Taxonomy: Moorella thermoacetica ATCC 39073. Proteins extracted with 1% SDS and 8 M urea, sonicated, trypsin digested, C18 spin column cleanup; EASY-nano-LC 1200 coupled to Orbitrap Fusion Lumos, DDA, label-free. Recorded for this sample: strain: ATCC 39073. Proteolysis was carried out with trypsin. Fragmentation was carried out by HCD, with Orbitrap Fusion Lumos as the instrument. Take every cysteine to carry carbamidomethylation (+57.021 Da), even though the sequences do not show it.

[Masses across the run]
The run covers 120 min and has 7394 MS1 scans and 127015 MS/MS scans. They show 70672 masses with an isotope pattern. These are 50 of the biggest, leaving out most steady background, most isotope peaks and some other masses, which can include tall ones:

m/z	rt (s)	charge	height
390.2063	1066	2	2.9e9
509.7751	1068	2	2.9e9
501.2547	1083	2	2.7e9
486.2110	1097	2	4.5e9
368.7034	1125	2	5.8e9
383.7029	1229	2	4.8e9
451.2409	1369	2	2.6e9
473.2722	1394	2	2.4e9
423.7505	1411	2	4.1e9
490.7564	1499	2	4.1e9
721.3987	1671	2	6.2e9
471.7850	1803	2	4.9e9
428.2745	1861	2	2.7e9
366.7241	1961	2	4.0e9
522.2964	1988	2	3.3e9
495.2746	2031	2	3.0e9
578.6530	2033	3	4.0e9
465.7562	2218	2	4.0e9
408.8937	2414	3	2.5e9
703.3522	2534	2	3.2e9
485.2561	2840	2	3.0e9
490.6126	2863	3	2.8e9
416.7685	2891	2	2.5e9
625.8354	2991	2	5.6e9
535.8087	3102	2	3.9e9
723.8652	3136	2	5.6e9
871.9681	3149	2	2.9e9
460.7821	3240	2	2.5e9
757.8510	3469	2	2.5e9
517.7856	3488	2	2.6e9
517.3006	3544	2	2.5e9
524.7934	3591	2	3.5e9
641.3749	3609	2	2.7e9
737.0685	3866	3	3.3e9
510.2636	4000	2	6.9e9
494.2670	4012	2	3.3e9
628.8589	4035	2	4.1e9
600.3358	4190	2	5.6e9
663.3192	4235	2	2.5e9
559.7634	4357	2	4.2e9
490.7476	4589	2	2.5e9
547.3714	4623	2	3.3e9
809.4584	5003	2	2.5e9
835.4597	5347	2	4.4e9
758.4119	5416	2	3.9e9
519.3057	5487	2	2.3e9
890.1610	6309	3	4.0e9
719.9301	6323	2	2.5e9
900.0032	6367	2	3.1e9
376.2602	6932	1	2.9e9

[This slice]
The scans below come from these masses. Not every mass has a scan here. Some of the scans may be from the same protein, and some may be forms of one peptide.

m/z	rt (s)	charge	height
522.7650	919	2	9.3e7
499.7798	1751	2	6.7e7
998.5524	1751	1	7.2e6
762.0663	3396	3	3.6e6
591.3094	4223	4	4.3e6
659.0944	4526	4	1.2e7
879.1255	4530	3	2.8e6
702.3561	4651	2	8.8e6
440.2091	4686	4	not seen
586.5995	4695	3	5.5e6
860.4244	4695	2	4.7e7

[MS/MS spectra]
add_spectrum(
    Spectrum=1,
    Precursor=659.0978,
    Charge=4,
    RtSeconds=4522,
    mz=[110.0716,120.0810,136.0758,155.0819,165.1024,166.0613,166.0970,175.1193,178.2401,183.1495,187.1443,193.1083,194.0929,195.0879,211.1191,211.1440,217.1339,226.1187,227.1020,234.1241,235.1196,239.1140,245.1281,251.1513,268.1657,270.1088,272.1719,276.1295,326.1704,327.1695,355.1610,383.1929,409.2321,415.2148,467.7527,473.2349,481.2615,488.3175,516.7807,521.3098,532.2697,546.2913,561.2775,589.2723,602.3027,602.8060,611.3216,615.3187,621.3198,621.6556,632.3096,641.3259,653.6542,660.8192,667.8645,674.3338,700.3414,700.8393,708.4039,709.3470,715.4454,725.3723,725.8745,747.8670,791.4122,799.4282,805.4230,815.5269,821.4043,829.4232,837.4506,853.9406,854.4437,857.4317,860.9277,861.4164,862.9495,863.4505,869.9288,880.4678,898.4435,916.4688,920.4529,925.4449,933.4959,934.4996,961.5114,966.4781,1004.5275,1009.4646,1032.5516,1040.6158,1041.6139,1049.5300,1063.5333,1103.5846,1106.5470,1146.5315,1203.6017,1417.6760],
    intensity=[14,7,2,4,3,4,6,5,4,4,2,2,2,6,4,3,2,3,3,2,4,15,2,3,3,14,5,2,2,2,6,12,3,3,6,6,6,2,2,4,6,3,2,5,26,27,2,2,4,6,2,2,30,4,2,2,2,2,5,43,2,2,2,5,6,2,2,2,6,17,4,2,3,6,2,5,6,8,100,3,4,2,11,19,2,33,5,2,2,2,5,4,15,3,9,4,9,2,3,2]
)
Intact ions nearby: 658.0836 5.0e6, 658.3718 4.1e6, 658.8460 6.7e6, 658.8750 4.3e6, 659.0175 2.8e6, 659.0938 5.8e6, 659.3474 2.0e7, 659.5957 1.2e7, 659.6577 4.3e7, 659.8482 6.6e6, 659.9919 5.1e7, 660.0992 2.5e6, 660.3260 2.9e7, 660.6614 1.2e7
Candidate sequences:
* VPAVYFNLGAAIPGAEPHPWHHPR: strong, 90%
Source protein: Peptidase M20D, amidohydrolase (Moth_1962, Q2RH29)
Annotation:
110.0716 → Imm-H
120.0810 → Imm-F
136.0758 → Imm-Y
175.1193 → y1
226.1187 → internal PGA
268.1657 → b3
272.1719 → y2
355.1610 → internal PGAE
409.2321 → y3
415.2148 → y6++
473.2349 → y12+++
532.2697 → y8++
546.2913 → y4
589.2723 → internal PGAEPH
632.3096 → y10++
660.8192 → y11++
700.3414 → y12-H2O++
700.8393 → y12-NH3++
709.3470 → y12++
791.4122 → b7
829.4232 → y6
961.5114 → b9
966.4781 → y7
1032.5516 → b10
1063.5333 → y8
1103.5846 → b11
1417.6760 → y12
Apparently also in the isolation window: LPGDPEGYLLSR (2+, m/z 658.85): b2 211.1440, b4 383.1929, y4 488.3175, y6 708.4039, y7 837.4506, y8 934.4996, y9 1049.5300, y10 1106.5470, y11 1203.6017

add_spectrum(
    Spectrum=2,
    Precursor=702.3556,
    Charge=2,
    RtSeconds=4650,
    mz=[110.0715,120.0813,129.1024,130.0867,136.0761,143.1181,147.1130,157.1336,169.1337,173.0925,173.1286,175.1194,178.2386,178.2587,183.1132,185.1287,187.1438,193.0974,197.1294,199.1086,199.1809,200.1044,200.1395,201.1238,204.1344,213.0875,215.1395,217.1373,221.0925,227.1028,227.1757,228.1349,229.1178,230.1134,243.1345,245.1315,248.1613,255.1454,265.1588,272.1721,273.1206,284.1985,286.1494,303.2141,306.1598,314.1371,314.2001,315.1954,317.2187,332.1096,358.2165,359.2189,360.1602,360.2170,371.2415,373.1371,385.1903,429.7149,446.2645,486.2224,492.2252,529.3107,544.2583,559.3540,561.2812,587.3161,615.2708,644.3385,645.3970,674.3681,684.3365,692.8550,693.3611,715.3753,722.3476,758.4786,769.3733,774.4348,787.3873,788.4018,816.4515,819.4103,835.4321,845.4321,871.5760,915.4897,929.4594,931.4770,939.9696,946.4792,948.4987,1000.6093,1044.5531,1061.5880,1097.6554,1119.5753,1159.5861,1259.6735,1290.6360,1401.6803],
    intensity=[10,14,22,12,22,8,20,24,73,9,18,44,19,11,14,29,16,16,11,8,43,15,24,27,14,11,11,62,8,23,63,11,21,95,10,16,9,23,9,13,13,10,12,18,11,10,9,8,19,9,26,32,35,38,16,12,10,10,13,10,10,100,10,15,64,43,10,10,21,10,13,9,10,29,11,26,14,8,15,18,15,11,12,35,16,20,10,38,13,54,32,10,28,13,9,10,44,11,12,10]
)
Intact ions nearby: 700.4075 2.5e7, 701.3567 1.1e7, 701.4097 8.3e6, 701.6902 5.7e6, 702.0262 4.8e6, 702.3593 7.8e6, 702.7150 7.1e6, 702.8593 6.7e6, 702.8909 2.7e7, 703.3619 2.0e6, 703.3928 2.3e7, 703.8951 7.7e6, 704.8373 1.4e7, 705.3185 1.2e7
Candidate sequences:
* LMDIDEQLELGK: very strong, 99%
Source protein: Uncharacterized protein (Maut_02928, A0A1D7XEJ7, Neomoorella thermoacetica)
Annotation:
129.1024 → y1-H2O
130.0867 → y1-NH3
147.1130 → y1
204.1344 → y2
217.1373 → a2
245.1315 → b2
317.2187 → y3
360.1602 → b3
446.2645 → y4
559.3540 → y5
693.3611 → precursor-H2O++
816.4515 → y7
931.4770 → y8
1044.5531 → y9
1159.5861 → y10
1290.6360 → y11
Apparently also in the isolation window: GYSPEIIAAATAIK (2+, m/z 702.89): b2 221.0925, y7 645.3970, y8 758.4786, y10 1000.6093, y11 1097.6554

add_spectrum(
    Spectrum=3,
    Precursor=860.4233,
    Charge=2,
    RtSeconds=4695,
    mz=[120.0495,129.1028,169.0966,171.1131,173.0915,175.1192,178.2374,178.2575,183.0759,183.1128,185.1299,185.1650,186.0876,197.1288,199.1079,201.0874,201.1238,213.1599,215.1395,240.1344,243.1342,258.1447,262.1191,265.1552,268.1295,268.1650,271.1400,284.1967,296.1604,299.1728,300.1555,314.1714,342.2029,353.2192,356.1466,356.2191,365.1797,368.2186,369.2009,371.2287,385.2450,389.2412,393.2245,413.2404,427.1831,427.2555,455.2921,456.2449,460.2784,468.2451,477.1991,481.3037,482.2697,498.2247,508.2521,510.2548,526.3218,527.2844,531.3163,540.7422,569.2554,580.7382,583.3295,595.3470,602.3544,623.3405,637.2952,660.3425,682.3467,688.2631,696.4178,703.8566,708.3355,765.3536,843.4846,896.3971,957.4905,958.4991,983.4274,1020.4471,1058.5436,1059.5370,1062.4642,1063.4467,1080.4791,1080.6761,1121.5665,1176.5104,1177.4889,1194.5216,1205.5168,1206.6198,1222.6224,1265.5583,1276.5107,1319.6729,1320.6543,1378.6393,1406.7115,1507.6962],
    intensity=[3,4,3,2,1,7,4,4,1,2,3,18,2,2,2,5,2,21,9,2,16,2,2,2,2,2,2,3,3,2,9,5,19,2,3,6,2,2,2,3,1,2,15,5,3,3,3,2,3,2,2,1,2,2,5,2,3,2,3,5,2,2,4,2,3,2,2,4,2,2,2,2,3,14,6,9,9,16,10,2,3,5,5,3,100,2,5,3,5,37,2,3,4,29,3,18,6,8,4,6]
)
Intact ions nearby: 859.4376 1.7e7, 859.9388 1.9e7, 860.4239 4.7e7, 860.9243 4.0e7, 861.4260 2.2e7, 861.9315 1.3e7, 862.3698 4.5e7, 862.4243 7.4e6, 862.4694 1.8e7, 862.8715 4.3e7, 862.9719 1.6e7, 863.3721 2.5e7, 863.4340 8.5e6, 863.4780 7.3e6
Candidate sequences:
* VLELANPSMGAEDFAR: very strong, 99%
Source protein: Peptidase M20D, amidohydrolase (Moth_1962, Q2RH29)
Annotation:
173.0915 → internal AE-CO
175.1192 → y1
183.0759 → internal AE-H2O
185.1299 → internal LA
185.1650 → a2
186.0876 → internal AN
201.0874 → internal AE
213.1599 → b2
296.1604 → internal ELA-H2O
299.1728 → internal LAN
314.1714 → internal ELA
342.2029 → b3
356.2191 → internal LEL
393.2245 → y3
427.2555 → internal LELA
455.2921 → b4
508.2521 → y4
526.3218 → b5
540.7422 → y10++
623.3405 → b6-NH3
637.2952 → y5
708.3355 → y6
765.3536 → y7
896.3971 → y8
983.4274 → y9
1062.4642 → y10-H2O
1063.4467 → y10-NH3
1080.4791 → y10
1176.5104 → y11-H2O
1177.4889 → y11-NH3
1194.5216 → y11
1265.5583 → y12
1378.6393 → y13
1507.6962 → y14
Apparently also in the isolation window: LEGVNFTPEEAAALEK (2+, m/z 859.44): b2 243.1342, b3 300.1555, y3 389.2412, y4 460.2784, y5 531.3163, y6 602.3544, y9 957.4905, y10 1058.5436

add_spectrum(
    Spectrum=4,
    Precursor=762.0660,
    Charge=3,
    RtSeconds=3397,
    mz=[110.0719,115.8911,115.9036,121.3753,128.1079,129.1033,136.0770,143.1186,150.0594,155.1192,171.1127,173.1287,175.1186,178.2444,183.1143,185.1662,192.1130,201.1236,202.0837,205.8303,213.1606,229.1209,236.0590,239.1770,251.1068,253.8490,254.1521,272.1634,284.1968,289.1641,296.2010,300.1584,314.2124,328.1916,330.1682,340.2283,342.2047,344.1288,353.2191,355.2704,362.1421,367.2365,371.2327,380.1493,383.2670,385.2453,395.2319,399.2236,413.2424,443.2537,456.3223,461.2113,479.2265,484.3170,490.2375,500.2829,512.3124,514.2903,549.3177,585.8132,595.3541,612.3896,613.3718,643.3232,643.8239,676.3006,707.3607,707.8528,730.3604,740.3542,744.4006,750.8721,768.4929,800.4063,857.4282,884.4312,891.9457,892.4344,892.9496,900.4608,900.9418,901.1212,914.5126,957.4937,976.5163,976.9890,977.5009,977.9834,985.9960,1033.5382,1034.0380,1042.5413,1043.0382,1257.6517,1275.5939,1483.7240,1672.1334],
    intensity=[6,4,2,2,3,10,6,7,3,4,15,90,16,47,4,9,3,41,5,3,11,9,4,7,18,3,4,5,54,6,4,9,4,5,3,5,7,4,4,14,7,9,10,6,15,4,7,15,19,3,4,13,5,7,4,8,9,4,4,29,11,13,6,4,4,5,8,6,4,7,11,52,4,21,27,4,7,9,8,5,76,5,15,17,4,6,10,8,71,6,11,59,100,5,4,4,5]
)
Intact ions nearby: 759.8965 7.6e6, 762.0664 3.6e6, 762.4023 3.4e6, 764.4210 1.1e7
Candidate sequences:
* TVLGLSNVSQNCENRPLINR: very strong, 99%
Source protein: 5-methyltetrahydrofolate:corrinoid/iron-sulfur protein co-methyltransferase (acsE_2, A0A1J5NQ58, Neomoorella thermoacetica)
Annotation:
143.1186 → internal LG-CO
171.1127 → internal LG
173.1287 → a2
175.1186 → y1
183.1143 → b2-H2O
185.1662 → internal VL-CO
201.1236 → b2
202.0837 → internal SN
213.1606 → internal VL
284.1968 → internal LGL
289.1641 → y2
296.2010 → b3-H2O
314.2124 → b3
353.2191 → b4-H2O
371.2327 → b4
383.2670 → internal VLGL
456.3223 → a5
484.3170 → b5
595.3541 → y5-NH3
612.3896 → y5
643.3232 → y10++
643.8239 → y10++ isotope
707.3607 → y11++
750.8721 → y12++
768.4929 → y6
800.4063 → y13++
857.4282 → y14++
891.9457 → y15-H2O++
892.4344 → y15-NH3++
900.9418 → y15++
957.4937 → y16++
976.9890 → y17-H2O++
977.5009 → y17-NH3++
985.9960 → y17++
1033.5382 → y18-H2O++
1034.0380 → y18-NH3++
1042.5413 → y18++
1043.0382 → y18++ isotope
1483.7240 → y12-NH3

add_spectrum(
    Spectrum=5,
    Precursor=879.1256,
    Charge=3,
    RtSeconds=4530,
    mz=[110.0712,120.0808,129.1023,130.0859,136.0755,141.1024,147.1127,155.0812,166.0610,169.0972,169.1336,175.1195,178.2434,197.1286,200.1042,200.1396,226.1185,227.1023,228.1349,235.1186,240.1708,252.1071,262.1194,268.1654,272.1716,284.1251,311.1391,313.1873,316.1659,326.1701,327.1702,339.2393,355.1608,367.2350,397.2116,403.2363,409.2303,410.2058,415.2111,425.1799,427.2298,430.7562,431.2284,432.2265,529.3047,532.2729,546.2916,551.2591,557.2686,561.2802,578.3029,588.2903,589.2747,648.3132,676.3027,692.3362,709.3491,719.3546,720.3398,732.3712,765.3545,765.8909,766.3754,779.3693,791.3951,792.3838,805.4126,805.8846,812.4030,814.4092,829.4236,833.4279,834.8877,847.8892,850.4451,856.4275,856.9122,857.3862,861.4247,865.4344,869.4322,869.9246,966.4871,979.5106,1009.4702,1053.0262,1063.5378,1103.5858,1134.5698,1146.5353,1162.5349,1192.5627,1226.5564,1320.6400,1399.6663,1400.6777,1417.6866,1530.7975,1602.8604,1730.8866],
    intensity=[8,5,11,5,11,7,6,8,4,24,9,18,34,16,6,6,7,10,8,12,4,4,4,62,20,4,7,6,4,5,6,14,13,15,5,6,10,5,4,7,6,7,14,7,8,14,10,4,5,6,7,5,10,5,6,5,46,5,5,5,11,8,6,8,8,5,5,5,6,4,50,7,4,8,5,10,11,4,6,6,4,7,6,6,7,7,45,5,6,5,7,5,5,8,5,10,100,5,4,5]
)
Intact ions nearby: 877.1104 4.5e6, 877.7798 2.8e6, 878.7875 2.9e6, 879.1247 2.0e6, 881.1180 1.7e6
Candidate sequences:
* VPAVYFNLGAAIPGAEPHPWHHPR via the M+2 peak: weak, 55%
* VPAVYFN(deam)LGAAIPGAEPHPWHHPR via the M+1 peak: weak, 45%
Source protein: Peptidase M20D, amidohydrolase (Moth_1962, Q2RH29)
Annotation, assuming the first:
110.0712 → Imm-H
120.0808 → Imm-F
136.0755 → Imm-Y
141.1024 → internal PA-CO
155.0812 → internal PG
169.0972 → internal PA
169.1336 → a2
175.1195 → y1
197.1286 → b2
200.1042 → internal GAA
200.1396 → internal NL-CO
226.1185 → internal PGA
227.1023 → internal EP
228.1349 → internal NL
235.1186 → internal PH
240.1708 → a3
262.1194 → internal FN
268.1654 → b3
272.1716 → y2
311.1391 → internal YF
313.1873 → internal LGAA
339.2393 → a4
355.1608 → internal PGAE
367.2350 → b4
409.2303 → y3
410.2058 → internal VYF
415.2111 → y6++
425.1799 → internal YFN
431.2284 → internal PAVY
432.2265 → internal FNLG
532.2729 → y8++
546.2916 → y4
578.3029 → internal PAVYF
589.2747 → internal PGAEPH
709.3491 → y12++
732.3712 → y5
765.8909 → y13++
812.4030 → y6-NH3
829.4236 → y6
856.4275 → y16-H2O++
856.9122 → y16-NH3++
865.4344 → y16++
966.4871 → y7
1063.5378 → y8
1103.5858 → b11
1192.5627 → y9
1320.6400 → y11
1399.6663 → y12-H2O
1400.6777 → y12-NH3
1417.6866 → y12
1530.7975 → y13

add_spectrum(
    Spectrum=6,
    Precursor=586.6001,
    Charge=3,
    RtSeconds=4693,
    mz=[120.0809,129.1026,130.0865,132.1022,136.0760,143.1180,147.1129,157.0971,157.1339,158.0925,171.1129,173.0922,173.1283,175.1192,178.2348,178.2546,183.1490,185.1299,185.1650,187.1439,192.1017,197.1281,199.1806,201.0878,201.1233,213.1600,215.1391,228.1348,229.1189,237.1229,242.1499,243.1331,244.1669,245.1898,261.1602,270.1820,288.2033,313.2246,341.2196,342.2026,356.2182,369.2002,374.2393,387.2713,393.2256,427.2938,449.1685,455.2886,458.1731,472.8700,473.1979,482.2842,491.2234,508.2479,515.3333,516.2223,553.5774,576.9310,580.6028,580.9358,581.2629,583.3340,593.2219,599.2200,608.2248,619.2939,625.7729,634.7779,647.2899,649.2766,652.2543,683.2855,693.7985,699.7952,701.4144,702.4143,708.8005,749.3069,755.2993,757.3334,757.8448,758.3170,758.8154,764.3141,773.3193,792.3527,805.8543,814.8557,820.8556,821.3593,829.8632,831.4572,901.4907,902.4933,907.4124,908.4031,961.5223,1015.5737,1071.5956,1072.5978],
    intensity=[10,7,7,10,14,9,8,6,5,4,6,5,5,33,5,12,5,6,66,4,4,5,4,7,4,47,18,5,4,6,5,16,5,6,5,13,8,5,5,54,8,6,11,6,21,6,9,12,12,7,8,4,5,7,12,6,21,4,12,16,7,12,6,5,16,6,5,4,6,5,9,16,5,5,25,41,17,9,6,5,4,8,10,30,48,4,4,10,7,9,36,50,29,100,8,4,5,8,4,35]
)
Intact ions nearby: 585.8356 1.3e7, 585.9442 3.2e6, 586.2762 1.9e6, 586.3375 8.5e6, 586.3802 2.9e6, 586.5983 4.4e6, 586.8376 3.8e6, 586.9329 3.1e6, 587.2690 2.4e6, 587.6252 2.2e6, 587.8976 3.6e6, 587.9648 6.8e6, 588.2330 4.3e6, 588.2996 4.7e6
Candidate sequences:
* VLELANPSMGAEDFAR with a calcium ion in place of two protons (+37.947 Da); the site is not settled: weak, 40%
Source protein: Peptidase M20D, amidohydrolase (Moth_1962, Q2RH29), if the peptide is right
Annotation:
120.0809 → Imm-F
158.0925 → y1-NH3
175.1192 → y1
185.1650 → a2
213.1600 → b2
342.2026 → b3
356.2182 → internal LEL
393.2256 → y3
427.2938 → a4
455.2886 → b4
472.8700 → y13+++
491.2234 → y4-NH3
508.2479 → y4
553.5774 → y15+++
580.6028 → precursor-H2O+++
580.9358 → precursor-H2O+++ isotope
608.2248 → y11-NH3++
652.2543 → y12++
699.7952 → y13-H2O++
708.8005 → y13++
764.3141 → y14-H2O++
773.3193 → y14++
820.8556 → y15-H2O++
821.3593 → y15-H2O++ isotope
829.8632 → y15++

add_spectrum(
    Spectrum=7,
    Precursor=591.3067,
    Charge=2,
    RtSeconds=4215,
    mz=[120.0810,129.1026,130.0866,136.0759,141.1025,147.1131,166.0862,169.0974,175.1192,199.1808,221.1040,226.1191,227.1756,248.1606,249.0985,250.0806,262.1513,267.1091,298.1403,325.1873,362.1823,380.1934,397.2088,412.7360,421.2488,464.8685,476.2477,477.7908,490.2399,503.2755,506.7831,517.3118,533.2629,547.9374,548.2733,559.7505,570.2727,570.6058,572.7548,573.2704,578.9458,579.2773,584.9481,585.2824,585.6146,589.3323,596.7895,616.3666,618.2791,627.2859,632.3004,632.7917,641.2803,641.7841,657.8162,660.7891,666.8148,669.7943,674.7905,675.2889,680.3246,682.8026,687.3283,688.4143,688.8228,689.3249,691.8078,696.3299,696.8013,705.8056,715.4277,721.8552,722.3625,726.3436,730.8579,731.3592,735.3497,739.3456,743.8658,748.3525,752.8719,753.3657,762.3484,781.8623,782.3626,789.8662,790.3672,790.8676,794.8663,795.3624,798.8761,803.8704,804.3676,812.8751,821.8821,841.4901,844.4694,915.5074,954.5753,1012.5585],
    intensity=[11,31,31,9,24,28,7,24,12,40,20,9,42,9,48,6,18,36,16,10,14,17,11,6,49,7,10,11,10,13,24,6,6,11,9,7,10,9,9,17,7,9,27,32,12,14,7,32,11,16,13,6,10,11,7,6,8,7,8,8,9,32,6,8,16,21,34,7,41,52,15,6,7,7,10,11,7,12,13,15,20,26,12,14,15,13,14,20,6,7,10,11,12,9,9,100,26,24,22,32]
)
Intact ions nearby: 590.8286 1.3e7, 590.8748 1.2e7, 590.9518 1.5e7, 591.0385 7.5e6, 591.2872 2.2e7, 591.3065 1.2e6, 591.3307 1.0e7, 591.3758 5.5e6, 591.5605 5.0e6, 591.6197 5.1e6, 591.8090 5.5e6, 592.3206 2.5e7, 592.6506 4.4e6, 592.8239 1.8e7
Candidate sequences: no peptide assigned

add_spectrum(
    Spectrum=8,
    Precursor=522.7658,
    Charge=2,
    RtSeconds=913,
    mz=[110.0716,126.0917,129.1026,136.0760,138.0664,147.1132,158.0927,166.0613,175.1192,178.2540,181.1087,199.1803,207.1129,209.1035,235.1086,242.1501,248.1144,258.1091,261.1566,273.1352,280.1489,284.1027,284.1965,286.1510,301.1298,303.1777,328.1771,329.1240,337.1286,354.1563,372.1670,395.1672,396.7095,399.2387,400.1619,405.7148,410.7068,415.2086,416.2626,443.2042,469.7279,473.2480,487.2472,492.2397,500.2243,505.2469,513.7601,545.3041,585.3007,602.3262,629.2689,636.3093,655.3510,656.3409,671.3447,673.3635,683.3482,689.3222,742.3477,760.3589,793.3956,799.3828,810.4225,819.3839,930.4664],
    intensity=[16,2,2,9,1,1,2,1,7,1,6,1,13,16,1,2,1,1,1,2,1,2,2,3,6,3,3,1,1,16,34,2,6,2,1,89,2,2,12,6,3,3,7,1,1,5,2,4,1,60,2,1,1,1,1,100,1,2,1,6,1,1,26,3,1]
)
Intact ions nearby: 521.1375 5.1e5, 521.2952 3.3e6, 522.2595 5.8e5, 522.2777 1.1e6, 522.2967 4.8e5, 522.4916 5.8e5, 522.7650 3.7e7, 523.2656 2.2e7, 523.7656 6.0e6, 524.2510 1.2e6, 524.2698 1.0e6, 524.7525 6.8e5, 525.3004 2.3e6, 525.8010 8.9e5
Candidate sequences:
* AHGLYEQAR: weak, 40%
Source protein: Uncharacterized protein (Maut_02288, A0AAC9HJ61, Neomoorella thermoacetica), if the peptide is right
Annotation:
110.0716 → Imm-H
136.0760 → Imm-Y
158.0927 → y1-NH3
175.1192 → y1
181.1087 → a2
209.1035 → b2
248.1144 → b3-H2O
487.2472 → y8++
513.7601 → precursor-H2O++
799.3828 → b7
819.3839 → y7-NH3

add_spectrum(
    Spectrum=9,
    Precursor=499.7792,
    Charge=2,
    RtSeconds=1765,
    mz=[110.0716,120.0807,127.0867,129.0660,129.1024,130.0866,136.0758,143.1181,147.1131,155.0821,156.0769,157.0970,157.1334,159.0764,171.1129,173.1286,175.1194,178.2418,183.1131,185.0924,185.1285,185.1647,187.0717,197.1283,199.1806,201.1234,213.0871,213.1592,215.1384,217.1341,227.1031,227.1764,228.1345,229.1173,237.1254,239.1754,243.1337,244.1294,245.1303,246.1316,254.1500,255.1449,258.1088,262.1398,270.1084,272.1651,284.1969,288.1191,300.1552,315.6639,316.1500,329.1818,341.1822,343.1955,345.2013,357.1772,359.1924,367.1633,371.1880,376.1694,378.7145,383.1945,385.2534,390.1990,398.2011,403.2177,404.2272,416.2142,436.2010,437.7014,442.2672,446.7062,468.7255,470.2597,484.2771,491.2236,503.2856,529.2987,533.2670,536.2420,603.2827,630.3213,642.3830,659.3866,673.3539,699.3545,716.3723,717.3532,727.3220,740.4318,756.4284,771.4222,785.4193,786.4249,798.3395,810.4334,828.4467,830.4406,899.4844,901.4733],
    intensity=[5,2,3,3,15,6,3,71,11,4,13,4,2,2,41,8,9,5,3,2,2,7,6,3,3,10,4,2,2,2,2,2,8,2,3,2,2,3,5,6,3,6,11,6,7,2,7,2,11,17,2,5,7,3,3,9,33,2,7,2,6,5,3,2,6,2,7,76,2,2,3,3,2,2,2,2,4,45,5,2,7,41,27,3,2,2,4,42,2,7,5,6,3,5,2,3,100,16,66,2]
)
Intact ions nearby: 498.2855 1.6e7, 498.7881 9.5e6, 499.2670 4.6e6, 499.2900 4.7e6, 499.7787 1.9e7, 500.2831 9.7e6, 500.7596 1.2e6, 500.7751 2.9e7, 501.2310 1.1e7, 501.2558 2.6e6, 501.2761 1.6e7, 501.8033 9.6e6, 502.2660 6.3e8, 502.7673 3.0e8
Candidate sequences:
* VAGEILGPDK: very strong, 99%
Source protein: Peptidase M20D, amidohydrolase (Moth_1962, Q2RH29)
Annotation:
127.0867 → internal GP-CO
129.0660 → internal AG
129.1024 → y1-H2O
130.0866 → y1-NH3
143.1181 → a2
147.1131 → y1
155.0821 → internal GP
159.0764 → internal GE-CO
171.1129 → b2
185.0924 → internal PD-CO
187.0717 → internal GE
199.1806 → internal IL-CO
213.0871 → internal PD
215.1384 → internal EI-CO
227.1764 → internal IL
228.1345 → b3
243.1337 → internal EI
244.1294 → y2-H2O
258.1088 → internal AGE
262.1398 → y2
270.1084 → internal GPD
300.1552 → internal GEI
329.1818 → a4
341.1822 → y3-H2O
357.1772 → b4
359.1924 → y3
383.1945 → internal LGPD
398.2011 → y4-H2O
416.2142 → y4
442.2672 → a5
470.2597 → b5
529.2987 → y5
642.3830 → y6
771.4222 → y7
810.4334 → y8-H2O
828.4467 → y8
899.4844 → y9
Apparently also in the isolation window: GLISPESAAR (2+, m/z 500.78): y1 175.1194, b3 284.1969, y4 404.2272, y5 533.2670, y6 630.3213, y7 717.3532, y8 830.4406

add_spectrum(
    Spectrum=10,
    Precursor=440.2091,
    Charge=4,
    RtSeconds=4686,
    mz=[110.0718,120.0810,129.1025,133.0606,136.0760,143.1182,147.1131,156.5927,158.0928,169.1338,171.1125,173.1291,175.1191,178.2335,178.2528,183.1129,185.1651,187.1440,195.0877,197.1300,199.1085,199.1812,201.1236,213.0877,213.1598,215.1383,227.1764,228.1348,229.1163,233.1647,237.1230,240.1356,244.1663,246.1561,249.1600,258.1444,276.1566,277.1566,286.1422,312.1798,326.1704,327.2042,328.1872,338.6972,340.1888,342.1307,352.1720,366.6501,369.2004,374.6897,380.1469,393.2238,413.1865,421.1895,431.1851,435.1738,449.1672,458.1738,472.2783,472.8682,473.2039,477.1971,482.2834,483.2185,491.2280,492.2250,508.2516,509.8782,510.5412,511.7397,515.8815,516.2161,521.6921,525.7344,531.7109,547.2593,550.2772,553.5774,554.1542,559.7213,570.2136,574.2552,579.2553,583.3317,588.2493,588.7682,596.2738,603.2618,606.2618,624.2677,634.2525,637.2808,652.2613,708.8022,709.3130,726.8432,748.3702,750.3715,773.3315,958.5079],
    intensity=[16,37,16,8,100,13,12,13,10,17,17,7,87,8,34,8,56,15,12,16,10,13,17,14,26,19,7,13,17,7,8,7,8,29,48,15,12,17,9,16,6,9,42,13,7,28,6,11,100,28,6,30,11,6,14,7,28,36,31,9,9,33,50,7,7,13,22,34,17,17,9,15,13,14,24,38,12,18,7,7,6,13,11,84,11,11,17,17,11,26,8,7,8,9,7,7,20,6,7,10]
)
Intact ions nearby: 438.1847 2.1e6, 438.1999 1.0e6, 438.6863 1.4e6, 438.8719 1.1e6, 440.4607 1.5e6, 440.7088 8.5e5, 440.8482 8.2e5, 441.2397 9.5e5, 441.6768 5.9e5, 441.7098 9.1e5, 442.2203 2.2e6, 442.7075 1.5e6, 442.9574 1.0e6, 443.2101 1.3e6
Relative to scan 3, the neutral mass is about 37.98 Da heavier. Shared peaks include scan 3's b2, y1, y3 and y4. Shifted by that mass, divided by the ion's charge: scan 3's y10++ to 559.7213.
Candidate sequences:
* VLELANPSM(ox)GAEDFAR with a sodium ion in place of a proton (+21.982 Da) (unlocalised): strong, 90%
Source protein: Peptidase M20D, amidohydrolase (Moth_1962, Q2RH29)
Annotation:
120.0810 → Imm-F
158.0928 → y1-NH3
175.1191 → y1
185.1651 → a2
213.1598 → b2
246.1561 → y2
393.2238 → y3
491.2280 → y4-NH3
508.2516 → y4
559.7213 → y10++
652.2613 → y12++
708.8022 → y13++
773.3315 → y14++

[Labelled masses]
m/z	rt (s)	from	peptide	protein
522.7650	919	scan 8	AHGLYEQAR (only a guess)	Uncharacterized protein (A0AAC9HJ61), if the peptide is right
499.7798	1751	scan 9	VAGEILGPDK	Peptidase M20D, amidohydrolase (Q2RH29)
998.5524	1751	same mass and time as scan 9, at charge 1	VAGEILGPDK	Peptidase M20D, amidohydrolase (Q2RH29)
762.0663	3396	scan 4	TVLGLSNVSQNCENRPLINR	5-methyltetrahydrofolate:corrinoid/iron-sulfur protein co-methyltransferase (A0A1J5NQ58)
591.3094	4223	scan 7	unassigned	-
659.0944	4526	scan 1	VPAVYFNLGAAIPGAEPHPWHHPR	Peptidase M20D, amidohydrolase (Q2RH29)
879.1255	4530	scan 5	VPAVYFNLGAAIPGAEPHPWHHPR via the M+2 peak (uncertain)	Peptidase M20D, amidohydrolase (Q2RH29)
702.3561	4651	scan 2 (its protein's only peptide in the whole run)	LMDIDEQLELGK	Uncharacterized protein (A0A1D7XEJ7) (rests on one peptide)
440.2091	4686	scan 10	VLELANPSM(ox)GAEDFAR + a sodium ion in place of a proton (+21.982 Da) (site open)	Peptidase M20D, amidohydrolase (Q2RH29)
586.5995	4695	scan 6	VLELANPSMGAEDFAR plus a calcium ion in place of two protons (+37.947 Da), site not determined (only a guess)	Peptidase M20D, amidohydrolase (Q2RH29), if the peptide is right
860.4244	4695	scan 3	VLELANPSMGAEDFAR	Peptidase M20D, amidohydrolase (Q2RH29)

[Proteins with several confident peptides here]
- Scans 1, 3, 5, 9 and 10: 3 peptides of Peptidase M20D, amidohydrolase (Moth_1962, Q2RH29). These scans cover residues 317-342 and 347-370 of its 396 residues. Scan 6 may belong here too.